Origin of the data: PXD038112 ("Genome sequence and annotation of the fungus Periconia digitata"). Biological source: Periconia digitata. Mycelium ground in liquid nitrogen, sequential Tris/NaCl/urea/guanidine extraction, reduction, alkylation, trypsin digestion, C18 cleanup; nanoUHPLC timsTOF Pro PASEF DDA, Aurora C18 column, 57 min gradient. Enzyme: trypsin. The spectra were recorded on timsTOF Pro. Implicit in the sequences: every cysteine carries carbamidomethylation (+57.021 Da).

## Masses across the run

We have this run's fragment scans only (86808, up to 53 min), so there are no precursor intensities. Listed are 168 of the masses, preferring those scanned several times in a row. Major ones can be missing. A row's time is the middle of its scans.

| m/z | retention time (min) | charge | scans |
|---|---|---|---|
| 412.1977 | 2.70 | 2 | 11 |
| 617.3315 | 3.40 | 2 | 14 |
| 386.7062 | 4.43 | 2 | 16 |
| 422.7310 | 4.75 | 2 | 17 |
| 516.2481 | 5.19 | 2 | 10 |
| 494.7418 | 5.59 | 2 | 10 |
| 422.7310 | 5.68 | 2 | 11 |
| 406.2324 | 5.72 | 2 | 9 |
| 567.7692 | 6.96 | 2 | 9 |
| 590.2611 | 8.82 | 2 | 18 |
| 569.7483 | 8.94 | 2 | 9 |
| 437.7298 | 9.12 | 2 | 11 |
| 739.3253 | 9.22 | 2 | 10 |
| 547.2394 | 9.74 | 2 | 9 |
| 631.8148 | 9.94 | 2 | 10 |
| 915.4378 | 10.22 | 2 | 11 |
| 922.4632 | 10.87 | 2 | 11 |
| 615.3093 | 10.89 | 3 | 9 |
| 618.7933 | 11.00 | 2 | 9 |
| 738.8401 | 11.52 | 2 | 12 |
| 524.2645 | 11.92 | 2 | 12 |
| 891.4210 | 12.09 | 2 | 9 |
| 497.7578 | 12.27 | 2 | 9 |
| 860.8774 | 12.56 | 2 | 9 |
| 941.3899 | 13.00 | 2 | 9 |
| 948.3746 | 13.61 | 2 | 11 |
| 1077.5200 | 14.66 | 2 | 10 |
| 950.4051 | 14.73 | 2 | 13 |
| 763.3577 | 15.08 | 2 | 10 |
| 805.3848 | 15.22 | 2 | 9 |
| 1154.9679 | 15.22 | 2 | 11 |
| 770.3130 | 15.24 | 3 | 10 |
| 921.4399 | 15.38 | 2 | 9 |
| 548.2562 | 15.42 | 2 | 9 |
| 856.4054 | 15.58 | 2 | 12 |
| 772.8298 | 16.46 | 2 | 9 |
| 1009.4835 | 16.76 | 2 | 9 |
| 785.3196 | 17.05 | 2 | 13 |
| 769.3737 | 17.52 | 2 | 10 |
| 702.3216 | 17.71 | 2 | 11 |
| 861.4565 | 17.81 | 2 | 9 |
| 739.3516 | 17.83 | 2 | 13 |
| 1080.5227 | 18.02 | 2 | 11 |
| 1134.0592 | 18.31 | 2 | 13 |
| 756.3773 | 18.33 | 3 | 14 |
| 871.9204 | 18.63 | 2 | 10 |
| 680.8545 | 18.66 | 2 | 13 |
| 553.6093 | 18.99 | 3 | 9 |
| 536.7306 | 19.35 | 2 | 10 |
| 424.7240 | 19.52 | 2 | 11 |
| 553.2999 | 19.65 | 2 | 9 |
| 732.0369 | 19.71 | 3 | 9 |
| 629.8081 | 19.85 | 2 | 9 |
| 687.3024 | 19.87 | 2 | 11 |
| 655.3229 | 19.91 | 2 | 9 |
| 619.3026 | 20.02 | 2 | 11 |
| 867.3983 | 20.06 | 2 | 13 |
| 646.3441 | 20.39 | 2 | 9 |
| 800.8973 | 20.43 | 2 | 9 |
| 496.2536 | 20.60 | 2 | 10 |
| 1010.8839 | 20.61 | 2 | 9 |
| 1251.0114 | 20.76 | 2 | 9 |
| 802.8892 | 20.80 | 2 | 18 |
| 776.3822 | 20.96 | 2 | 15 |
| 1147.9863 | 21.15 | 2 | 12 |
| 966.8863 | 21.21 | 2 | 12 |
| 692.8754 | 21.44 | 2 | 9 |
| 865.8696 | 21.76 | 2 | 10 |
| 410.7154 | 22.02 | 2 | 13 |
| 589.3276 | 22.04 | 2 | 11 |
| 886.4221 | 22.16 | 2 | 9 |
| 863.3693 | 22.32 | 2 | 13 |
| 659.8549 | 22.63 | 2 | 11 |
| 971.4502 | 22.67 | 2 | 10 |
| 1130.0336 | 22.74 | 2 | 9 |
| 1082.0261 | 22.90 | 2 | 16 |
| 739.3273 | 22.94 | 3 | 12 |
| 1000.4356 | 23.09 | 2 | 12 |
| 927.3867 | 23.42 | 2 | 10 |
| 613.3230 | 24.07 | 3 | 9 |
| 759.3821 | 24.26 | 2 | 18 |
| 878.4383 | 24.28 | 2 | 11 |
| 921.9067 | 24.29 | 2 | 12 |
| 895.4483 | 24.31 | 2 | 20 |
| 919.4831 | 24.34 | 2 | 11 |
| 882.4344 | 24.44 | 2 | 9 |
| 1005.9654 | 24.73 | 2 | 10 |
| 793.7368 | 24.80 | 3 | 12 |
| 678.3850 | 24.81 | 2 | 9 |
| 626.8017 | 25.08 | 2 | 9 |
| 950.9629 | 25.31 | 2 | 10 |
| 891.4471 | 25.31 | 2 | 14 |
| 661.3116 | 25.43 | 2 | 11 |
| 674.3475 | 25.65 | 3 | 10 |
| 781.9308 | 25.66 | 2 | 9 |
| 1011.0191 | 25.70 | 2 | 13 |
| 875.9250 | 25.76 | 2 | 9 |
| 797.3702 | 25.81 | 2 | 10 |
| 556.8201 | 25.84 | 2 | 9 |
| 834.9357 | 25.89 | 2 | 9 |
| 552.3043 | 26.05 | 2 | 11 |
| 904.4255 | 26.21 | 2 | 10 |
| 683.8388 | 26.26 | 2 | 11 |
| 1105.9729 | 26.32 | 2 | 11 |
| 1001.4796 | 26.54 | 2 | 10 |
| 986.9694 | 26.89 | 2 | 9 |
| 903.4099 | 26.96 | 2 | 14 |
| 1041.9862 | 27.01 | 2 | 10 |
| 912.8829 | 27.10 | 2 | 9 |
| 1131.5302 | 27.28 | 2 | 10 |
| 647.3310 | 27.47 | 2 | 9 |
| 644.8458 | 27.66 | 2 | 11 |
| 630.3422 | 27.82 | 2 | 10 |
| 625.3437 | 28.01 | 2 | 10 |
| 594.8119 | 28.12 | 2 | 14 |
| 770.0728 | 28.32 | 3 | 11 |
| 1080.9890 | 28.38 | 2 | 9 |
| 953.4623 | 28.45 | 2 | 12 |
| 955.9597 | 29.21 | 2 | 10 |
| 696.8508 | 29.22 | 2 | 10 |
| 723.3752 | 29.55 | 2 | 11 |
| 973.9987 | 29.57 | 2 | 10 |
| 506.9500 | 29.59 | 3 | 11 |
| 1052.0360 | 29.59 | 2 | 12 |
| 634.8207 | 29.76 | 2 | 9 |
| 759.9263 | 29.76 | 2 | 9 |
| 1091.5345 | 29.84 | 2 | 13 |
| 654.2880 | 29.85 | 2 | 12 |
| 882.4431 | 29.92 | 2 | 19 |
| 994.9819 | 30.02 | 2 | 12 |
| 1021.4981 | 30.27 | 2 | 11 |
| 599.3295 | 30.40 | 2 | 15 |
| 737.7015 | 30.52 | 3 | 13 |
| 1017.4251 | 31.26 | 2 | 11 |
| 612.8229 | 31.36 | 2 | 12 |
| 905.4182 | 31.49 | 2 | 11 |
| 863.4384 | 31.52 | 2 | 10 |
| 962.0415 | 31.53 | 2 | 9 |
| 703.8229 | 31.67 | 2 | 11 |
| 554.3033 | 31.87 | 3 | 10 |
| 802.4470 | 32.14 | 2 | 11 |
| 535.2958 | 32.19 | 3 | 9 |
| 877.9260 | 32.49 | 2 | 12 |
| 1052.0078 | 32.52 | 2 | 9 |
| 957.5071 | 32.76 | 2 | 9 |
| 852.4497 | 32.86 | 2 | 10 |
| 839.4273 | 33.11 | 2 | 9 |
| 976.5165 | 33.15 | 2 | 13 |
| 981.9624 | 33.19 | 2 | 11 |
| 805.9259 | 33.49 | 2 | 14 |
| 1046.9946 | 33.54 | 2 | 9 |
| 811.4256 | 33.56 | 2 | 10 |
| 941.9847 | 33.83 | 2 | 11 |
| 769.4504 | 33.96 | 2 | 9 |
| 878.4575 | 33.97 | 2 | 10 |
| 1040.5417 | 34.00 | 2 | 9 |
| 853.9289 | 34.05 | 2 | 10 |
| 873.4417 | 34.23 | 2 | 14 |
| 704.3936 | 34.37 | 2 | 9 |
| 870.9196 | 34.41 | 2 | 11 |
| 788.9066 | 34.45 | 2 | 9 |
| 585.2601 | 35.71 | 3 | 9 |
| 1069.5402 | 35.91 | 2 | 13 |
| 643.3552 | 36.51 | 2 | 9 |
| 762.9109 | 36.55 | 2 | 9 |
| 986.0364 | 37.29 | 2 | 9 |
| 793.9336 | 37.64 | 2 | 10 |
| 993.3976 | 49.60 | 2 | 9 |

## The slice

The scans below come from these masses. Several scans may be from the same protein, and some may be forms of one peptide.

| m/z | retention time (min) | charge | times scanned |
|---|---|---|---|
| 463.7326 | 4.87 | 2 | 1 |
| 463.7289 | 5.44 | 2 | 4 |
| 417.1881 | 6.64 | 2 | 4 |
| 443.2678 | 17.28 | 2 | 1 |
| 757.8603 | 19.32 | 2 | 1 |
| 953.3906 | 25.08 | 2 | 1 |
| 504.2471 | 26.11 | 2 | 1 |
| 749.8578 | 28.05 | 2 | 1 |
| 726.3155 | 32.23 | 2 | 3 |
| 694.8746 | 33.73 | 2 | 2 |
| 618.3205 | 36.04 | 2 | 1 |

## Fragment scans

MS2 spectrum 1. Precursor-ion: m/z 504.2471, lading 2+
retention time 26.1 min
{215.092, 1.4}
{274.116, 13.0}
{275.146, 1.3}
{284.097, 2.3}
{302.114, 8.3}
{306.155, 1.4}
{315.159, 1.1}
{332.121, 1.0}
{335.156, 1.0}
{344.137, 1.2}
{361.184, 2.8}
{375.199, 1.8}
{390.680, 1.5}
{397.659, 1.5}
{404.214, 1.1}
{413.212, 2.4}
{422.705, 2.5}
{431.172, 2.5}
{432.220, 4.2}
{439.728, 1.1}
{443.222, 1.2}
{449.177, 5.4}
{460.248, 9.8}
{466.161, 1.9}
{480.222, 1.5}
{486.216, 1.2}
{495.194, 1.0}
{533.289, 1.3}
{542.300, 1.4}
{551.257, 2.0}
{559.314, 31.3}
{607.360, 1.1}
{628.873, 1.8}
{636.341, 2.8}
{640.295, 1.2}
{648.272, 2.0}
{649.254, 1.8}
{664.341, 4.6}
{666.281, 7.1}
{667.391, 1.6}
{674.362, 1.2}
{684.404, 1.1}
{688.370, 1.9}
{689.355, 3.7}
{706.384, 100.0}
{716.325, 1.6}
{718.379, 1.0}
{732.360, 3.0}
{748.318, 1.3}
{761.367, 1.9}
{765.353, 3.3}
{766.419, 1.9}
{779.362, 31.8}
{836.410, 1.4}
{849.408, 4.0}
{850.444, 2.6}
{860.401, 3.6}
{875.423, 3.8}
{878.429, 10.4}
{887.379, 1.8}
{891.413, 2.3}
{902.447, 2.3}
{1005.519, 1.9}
Putative IDs:
- DWFVNAQK | about even
Ions assigned:
- 274.116: a2
- 284.097: b2-H2O
- 302.114: b2
- 361.184: internal-FVN
- 413.212: internal-VNAQ
- 431.172: b3-H2O
- 432.220: internal-FVNA
- 443.222: y4-NH3
- 449.177: b3
- 460.248: y4
- 542.300: y5-NH3
- 559.314: y5
- 689.355: y6-NH3
- 706.384: y6
- 875.423: y7-NH3

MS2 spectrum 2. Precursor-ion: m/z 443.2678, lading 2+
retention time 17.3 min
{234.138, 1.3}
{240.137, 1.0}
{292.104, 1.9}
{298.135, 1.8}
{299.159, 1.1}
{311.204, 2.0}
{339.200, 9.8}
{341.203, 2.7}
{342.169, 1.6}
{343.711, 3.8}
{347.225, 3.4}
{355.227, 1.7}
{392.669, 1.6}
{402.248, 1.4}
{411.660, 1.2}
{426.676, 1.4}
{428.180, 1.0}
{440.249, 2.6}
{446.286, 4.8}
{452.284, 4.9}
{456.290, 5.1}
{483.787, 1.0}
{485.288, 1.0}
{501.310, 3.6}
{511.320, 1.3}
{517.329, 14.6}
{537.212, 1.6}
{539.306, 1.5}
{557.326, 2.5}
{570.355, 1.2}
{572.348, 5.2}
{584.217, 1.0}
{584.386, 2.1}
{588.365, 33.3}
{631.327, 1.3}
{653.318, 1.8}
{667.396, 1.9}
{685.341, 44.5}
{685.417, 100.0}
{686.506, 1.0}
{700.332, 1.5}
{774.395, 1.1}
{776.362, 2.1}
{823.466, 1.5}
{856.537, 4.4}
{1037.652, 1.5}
Putative IDs:
- SIPAAVISK | highly likely
Ions assigned:
- 339.200: internal-PAAV
- 347.225: y3
- 440.249: b5
- 452.284: internal-PAAVI
- 517.329: y5
- 570.355: y6-H2O
- 588.365: y6
- 685.417: y7

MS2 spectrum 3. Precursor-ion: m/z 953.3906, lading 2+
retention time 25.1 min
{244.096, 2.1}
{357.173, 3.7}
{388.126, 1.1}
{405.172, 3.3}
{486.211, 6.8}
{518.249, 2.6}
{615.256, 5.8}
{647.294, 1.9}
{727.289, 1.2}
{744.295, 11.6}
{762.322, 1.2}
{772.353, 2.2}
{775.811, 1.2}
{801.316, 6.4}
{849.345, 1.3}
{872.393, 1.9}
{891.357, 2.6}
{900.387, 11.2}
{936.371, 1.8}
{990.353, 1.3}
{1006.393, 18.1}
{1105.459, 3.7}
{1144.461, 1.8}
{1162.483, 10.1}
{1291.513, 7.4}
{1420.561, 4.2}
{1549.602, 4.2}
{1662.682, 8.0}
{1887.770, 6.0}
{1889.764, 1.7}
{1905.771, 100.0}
Putative IDs:
- DQLEEEGVDEDEIDDR | almost certain
Ions assigned:
- 244.096: b2
- 357.173: b3
- 405.172: y3
- 486.211: b4
- 518.249: y4
- 615.256: b5
- 647.294: y5
- 727.289: b6-NH3
- 744.295: b6
- 762.322: y6
- 801.316: b7
- 872.393: a8
- 891.357: y7
- 900.387: b8
- 1006.393: y8
- 1105.459: y9
- 1144.461: b10
- 1162.483: y10
- 1291.513: y11
- 1420.561: y12
- 1549.602: y13
- 1662.682: y14
- 1905.771: parent

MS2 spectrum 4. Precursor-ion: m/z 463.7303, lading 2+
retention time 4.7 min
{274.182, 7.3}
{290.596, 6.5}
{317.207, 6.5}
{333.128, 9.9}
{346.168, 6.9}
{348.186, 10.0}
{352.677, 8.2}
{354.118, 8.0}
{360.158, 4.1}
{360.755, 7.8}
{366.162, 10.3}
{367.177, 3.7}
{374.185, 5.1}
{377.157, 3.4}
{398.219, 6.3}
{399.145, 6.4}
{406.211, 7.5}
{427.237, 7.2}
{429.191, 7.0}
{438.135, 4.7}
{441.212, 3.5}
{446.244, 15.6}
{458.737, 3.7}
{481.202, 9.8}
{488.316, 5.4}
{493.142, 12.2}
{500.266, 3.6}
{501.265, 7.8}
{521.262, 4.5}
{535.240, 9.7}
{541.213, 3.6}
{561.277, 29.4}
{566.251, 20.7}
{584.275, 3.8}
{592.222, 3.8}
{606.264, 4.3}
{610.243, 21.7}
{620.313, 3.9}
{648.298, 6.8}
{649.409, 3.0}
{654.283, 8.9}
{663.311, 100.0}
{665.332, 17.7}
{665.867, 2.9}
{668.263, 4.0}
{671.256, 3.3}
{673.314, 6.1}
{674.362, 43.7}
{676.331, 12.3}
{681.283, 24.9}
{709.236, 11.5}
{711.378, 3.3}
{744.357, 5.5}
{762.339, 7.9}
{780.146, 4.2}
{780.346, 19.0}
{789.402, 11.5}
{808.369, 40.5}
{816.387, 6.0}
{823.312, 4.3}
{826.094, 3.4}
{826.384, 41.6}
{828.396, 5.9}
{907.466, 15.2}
Putative IDs:
- DHIDEAVK | highly likely
Ions assigned:
- 406.211: y7^2
- 429.191: internal-IDEA
- 481.202: b4
- 561.277: y5
- 592.222: b5-H2O
- 610.243: b5
- 674.362: y6
- 681.283: b6
- 762.339: b7-H2O
- 780.346: b7

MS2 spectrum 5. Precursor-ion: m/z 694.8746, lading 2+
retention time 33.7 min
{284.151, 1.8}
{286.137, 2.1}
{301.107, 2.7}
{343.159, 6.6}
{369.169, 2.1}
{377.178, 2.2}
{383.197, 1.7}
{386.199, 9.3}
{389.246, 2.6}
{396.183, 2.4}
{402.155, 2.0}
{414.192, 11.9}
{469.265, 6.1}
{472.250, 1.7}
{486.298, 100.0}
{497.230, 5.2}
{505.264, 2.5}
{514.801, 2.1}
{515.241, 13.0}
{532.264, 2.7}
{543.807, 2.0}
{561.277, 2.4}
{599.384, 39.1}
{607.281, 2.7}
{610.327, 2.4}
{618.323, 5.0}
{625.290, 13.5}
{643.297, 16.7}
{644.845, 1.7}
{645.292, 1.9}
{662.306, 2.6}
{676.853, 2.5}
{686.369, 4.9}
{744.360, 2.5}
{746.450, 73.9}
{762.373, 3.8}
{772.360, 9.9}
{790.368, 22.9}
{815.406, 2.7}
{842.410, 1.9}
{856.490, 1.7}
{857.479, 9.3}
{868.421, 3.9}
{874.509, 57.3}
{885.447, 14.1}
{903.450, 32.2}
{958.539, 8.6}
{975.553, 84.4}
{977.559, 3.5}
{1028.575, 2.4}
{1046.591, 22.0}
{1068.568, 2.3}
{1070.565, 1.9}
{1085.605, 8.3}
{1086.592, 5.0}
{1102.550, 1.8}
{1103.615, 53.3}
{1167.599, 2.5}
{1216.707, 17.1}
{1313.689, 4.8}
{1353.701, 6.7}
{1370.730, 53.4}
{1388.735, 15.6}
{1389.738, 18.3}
Putative IDs:
- GDIGATQFIPTLR | almost certain
Ions assigned:
- 286.137: b3
- 343.159: b4
- 377.178: internal-TQF
- 386.199: a5
- 389.246: y3
- 396.183: b5-H2O
- 414.192: b5
- 486.298: y4
- 497.230: b6-H2O
- 515.241: b6
- 599.384: y5
- 625.290: b7-H2O
- 643.297: b7
- 686.369: parent-NH3^2
- 746.450: y6
- 762.373: a8
- 772.360: b8-H2O
- 790.368: b8
- 856.490: y7-H2O
- 857.479: y7-NH3
- 874.509: y7
- 885.447: b9-H2O
- 903.450: b9
- 958.539: y8-NH3
- 975.553: y8
- 1028.575: y9-H2O
- 1046.591: y9
- 1085.605: y10-H2O
- 1086.592: y10-NH3
- 1103.615: y10
- 1216.707: y11
- 1388.735: parent
- 1389.738: parent isotope

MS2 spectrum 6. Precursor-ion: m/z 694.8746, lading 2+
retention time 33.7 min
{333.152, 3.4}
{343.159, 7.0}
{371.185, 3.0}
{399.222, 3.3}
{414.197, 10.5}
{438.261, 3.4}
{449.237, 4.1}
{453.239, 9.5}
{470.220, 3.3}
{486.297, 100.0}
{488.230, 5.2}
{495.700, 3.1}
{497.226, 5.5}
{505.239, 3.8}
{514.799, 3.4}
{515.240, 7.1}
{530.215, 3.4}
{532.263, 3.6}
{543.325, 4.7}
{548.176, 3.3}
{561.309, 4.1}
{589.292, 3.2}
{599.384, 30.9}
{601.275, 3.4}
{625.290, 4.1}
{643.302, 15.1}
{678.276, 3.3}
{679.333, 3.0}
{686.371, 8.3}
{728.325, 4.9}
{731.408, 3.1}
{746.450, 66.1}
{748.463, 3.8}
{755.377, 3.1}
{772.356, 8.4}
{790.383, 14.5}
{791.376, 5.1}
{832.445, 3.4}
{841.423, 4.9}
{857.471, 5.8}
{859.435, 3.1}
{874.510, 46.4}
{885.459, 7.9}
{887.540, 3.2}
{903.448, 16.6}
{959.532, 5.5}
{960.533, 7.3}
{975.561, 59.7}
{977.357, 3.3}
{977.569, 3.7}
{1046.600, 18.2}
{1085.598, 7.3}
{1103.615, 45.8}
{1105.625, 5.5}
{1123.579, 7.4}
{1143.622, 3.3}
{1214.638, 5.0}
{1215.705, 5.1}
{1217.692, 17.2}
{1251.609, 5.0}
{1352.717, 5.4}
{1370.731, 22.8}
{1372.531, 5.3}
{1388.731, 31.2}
The same precursor as scan 5 and at about the same time. Shared peaks include that scan's b9, y4, y5, y6, y7, y8, y9 and y10.
Putative IDs:
- GDIGATQFIPTLR | almost certain
Ions assigned:
- 343.159: b4
- 414.197: b5
- 486.297: y4
- 497.226: b6-H2O
- 514.799: y9-H2O^2
- 515.240: b6
- 599.384: y5
- 625.290: b7-H2O
- 643.302: b7
- 686.371: parent-NH3^2
- 746.450: y6
- 772.356: b8-H2O
- 857.471: y7-NH3
- 874.510: y7
- 903.448: b9
- 975.561: y8
- 1046.600: y9
- 1085.598: y10-H2O
- 1103.615: y10
- 1214.638: b12

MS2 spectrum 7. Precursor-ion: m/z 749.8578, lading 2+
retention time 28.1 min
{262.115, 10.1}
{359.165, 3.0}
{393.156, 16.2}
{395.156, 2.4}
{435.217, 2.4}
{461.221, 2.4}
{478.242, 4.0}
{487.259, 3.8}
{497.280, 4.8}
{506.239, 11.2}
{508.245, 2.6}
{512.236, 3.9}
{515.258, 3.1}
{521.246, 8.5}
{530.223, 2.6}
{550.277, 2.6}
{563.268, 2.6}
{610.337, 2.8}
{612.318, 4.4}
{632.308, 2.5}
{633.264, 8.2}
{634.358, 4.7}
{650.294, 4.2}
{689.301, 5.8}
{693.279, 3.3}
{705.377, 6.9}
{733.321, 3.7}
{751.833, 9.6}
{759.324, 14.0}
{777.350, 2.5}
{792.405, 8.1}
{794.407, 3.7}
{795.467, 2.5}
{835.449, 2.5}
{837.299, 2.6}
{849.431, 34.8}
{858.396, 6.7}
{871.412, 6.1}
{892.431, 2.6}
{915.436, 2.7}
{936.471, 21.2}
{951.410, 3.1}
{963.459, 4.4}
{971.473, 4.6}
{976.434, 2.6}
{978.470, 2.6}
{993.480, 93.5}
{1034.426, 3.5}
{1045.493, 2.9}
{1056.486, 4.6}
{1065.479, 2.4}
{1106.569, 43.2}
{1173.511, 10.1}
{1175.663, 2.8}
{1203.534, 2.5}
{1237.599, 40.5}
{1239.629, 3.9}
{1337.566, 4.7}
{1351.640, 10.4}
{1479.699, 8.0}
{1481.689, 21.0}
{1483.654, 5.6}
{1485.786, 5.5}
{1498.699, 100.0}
Putative IDs:
- FNMLGSGSALSETGK | almost certain
Ions assigned:
- 262.115: b2
- 393.156: b3
- 506.239: b4
- 563.268: b5
- 633.264: b6-NH3
- 650.294: b6
- 689.301: b7-H2O
- 705.377: y7
- 792.405: y8
- 849.431: y9
- 936.471: y10
- 978.470: b10
- 993.480: y11
- 1106.569: y12
- 1237.599: y13
- 1351.640: y14

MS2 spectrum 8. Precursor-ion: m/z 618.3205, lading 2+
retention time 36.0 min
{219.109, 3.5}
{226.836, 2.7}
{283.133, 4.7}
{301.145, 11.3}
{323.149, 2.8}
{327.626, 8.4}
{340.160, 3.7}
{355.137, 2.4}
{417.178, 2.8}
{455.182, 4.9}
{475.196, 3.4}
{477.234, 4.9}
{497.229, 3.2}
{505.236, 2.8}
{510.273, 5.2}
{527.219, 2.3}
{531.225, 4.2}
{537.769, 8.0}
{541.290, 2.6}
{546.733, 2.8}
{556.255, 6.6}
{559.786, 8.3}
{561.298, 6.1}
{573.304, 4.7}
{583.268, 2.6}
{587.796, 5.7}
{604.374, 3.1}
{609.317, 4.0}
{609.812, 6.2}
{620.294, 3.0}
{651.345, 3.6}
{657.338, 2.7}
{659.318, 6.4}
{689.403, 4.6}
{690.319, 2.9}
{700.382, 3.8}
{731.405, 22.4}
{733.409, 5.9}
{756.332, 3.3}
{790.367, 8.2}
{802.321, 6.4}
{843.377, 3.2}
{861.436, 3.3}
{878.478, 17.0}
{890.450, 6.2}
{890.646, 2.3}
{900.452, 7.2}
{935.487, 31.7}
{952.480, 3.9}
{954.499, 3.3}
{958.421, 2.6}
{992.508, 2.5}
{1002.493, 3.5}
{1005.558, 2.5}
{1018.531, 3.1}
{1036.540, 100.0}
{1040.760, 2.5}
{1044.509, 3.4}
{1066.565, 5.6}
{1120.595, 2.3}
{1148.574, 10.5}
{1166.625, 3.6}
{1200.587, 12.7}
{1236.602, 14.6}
Putative IDs:
- AQTGFGLDWLK | almost certain
Ions assigned:
- 283.133: b3-H2O
- 301.145: b3
- 340.160: b4-H2O
- 505.236: b5
- 561.298: y4
- 609.317: parent-H2O^2
- 609.812: parent-NH3^2
- 657.338: b7-H2O
- 731.405: y6
- 790.367: b8
- 861.436: y7-NH3
- 878.478: y7
- 935.487: y8
- 958.421: b9-H2O
- 1018.531: y9-H2O
- 1036.540: y9

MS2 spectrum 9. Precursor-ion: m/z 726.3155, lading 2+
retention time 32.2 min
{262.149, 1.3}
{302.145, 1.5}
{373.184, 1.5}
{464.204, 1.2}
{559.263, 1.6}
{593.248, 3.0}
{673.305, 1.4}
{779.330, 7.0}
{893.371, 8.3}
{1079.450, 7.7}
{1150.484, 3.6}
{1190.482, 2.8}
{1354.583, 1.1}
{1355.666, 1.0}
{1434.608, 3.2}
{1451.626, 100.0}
Putative IDs:
- PGFAWNWESDSR | almost certain
Ions assigned:
- 262.149: y2
- 302.145: b3
- 373.184: b4
- 464.204: y4
- 559.263: b5
- 593.248: y5
- 673.305: b6
- 779.330: y6
- 893.371: y7
- 1079.450: y8
- 1150.484: y9
- 1190.482: b10
- 1354.583: y11
- 1451.626: parent

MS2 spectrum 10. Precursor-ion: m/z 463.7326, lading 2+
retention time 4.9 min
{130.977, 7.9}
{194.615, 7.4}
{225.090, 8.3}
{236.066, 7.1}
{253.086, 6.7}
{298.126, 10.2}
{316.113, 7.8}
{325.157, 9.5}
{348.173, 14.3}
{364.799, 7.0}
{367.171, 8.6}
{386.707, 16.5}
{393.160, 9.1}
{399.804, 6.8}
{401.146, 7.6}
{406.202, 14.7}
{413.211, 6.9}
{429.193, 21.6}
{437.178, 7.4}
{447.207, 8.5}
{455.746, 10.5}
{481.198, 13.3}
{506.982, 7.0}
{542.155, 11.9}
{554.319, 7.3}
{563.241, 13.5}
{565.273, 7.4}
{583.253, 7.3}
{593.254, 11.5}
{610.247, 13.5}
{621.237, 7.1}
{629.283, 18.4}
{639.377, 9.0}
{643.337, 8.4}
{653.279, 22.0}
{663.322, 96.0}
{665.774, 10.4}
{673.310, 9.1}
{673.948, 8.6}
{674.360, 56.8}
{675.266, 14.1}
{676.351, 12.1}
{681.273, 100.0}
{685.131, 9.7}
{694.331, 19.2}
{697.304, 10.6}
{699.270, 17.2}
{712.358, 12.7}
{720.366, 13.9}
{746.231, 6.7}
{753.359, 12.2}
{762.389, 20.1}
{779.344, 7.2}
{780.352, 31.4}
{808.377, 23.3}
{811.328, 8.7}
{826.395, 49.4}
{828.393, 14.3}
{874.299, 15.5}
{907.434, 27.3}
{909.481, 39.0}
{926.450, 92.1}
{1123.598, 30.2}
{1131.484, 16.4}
The same precursor as scan 4 and at about the same time. Recurring here: scan 4's b4, b5, b6, b7 and y6.
Putative IDs:
- DHIDEAVK | more likely than not
Ions assigned:
- 253.086: b2
- 348.173: b3-H2O
- 429.193: internal-IDEA
- 481.198: b4
- 610.247: b5
- 653.279: a6
- 674.360: y6
- 681.273: b6
- 780.352: b7
- 926.450: parent

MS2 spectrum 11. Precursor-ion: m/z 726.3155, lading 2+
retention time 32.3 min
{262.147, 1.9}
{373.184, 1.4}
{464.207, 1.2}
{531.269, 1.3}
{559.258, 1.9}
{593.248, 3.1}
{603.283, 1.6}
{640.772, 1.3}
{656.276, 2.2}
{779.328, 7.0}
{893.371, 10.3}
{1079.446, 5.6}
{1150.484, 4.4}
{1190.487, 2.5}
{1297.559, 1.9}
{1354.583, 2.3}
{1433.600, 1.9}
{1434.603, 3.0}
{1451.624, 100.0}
Same precursor as scan 9 and at about the same time. Shared peaks include scan 9's y2, y4, y5, y6, y7, y8, y9 and y11.
Putative IDs:
- PGFAWNWESDSR | almost certain
Ions assigned:
- 262.147: y2
- 373.184: b4
- 464.207: y4
- 531.269: a5
- 559.258: b5
- 593.248: y5
- 640.772: y10-NH3^2
- 656.276: b6-NH3
- 779.328: y6
- 893.371: y7
- 1079.446: y8
- 1150.484: y9
- 1190.487: b10
- 1297.559: y10
- 1354.583: y11
- 1451.624: parent

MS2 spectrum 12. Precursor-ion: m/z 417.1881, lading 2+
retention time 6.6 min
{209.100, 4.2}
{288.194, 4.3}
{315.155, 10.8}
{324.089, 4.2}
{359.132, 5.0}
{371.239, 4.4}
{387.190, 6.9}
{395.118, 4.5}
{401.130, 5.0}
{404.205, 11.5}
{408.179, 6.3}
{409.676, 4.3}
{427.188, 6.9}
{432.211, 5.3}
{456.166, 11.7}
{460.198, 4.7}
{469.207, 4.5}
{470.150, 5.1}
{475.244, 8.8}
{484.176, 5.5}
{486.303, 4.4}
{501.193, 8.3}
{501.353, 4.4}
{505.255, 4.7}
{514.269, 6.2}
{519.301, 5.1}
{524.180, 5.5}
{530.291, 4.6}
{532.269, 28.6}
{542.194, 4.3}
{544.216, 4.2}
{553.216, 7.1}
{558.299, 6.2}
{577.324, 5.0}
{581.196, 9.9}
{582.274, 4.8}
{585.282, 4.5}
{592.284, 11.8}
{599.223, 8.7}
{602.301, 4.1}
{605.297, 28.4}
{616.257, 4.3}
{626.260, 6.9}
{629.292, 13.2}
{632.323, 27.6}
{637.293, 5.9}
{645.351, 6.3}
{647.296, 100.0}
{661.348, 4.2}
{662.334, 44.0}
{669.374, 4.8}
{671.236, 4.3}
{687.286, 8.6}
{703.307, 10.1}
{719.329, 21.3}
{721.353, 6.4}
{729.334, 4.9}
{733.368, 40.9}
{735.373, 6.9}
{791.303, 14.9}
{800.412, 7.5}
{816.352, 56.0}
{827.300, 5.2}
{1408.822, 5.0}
Putative IDs:
- WDGAADAK | more likely than not
Ions assigned:
- 359.132: b3
- 387.190: y4-NH3
- 475.244: y5
- 532.269: y6
- 629.292: y7-H2O
- 647.296: y7

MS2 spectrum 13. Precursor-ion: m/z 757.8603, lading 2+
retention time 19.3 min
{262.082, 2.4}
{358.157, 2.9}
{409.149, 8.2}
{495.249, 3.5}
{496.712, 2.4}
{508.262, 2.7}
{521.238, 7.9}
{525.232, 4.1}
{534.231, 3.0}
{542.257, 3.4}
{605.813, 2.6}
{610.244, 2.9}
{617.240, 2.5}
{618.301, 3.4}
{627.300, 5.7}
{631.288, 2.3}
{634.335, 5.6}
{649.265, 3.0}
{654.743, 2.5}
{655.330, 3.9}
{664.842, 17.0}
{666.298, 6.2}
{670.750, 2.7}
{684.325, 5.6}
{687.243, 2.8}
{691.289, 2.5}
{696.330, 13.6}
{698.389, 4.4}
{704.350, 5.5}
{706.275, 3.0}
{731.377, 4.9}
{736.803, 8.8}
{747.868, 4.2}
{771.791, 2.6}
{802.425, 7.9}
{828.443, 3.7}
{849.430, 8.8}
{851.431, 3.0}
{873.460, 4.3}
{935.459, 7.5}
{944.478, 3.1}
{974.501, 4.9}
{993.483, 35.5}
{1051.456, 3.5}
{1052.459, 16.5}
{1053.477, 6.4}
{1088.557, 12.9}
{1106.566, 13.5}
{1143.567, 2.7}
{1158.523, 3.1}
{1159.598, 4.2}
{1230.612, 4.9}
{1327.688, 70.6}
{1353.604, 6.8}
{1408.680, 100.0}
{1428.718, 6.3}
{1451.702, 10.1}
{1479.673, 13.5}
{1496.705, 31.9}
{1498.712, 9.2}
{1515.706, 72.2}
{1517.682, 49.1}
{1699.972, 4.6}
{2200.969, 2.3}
Relative to scan 7, the neutral mass is about 16.01 Da heavier. The peaks in common include that scan's y9, y11 and y12. Moved by the same mass: scan 7's b6 to 666.298.
Putative IDs:
- FNM[Oxidation]LGSGSALSETGK | highly likely
Ions assigned:
- 409.149: b3
- 618.301: y13-H2O^2
- 627.300: y13^2
- 634.335: y6
- 649.265: b6-NH3
- 666.298: b6
- 684.325: y14^2
- 706.275: b7-NH3
- 849.430: y9
- 993.483: y11
- 1088.557: y12-H2O
- 1106.566: y12

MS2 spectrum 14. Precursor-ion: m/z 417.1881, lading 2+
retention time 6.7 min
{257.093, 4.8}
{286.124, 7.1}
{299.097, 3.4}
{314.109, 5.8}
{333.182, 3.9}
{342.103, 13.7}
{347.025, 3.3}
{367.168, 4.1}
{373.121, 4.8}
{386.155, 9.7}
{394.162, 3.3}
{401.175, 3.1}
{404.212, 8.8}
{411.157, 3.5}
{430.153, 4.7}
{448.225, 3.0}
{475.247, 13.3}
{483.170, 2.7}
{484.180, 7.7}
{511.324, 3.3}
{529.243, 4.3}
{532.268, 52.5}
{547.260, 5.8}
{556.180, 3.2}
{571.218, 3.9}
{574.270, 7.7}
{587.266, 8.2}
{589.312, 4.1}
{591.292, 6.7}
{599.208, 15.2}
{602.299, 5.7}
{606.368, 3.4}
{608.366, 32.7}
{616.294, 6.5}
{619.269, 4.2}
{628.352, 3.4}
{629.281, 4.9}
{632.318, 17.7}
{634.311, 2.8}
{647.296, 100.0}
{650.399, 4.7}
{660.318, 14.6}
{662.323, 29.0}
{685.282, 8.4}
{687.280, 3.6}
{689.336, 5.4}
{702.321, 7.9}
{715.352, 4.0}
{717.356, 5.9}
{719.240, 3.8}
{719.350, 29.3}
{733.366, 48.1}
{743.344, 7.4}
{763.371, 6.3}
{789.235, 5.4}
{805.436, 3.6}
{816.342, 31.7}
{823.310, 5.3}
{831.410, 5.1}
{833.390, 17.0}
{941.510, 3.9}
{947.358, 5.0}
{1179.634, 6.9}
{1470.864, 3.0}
Putative IDs:
- WDGAADAK | almost certain
Ions assigned:
- 333.182: y3
- 404.212: y4
- 475.247: y5
- 532.268: y6
- 629.281: y7-H2O
- 647.296: y7
- 687.280: b7

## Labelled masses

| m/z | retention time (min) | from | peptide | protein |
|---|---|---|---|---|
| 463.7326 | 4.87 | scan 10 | DHIDEAVK (uncertain) | Asl1-like glycosyl hydrolase catalytic domain-containing protein (A0A9W4XNK7), if the peptide is right |
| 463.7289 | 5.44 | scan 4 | DHIDEAVK | Asl1-like glycosyl hydrolase catalytic domain-containing protein (A0A9W4XNK7) |
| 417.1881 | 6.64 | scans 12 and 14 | WDGAADAK | Asl1-like glycosyl hydrolase catalytic domain-containing protein (A0A9W4XNK7) |
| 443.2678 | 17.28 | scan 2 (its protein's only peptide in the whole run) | SIPAAVISK | Uncharacterized protein (A0A9W4UH77) (rests on one peptide) |
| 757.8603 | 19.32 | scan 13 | FNM[Oxidation]LGSGSALSETGK | Asl1-like glycosyl hydrolase catalytic domain-containing protein (A0A9W4XNK7) |
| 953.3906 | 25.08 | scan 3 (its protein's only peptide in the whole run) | DQLEEEGVDEDEIDDR | CWF21 domain-containing protein (A0A9W4UEY2) (rests on one peptide) |
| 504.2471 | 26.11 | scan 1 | DWFVNAQK (uncertain) | Asl1-like glycosyl hydrolase catalytic domain-containing protein (A0A9W4XNK7), if the peptide is right |
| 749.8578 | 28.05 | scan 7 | FNMLGSGSALSETGK | Asl1-like glycosyl hydrolase catalytic domain-containing protein (A0A9W4XNK7) |
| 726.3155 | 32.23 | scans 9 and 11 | PGFAWNWESDSR | Asl1-like glycosyl hydrolase catalytic domain-containing protein (A0A9W4XNK7) |
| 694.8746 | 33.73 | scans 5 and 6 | GDIGATQFIPTLR | Asl1-like glycosyl hydrolase catalytic domain-containing protein (A0A9W4XNK7) |
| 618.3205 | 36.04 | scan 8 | AQTGFGLDWLK | Asl1-like glycosyl hydrolase catalytic domain-containing protein (A0A9W4XNK7) |

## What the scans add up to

- Scans 4, 5, 6, 7, 8, 9, 11, 13 and 14: 6 peptides of Asl1-like glycosyl hydrolase catalytic domain-containing protein (PDIGIT_LOCUS8105, A0A9W4XNK7). These scans cover residues 259-266, 274-298, 371-381, 412-419 and 471-485 of its 490 residues. Scans 1, 10 and 12 may belong here too.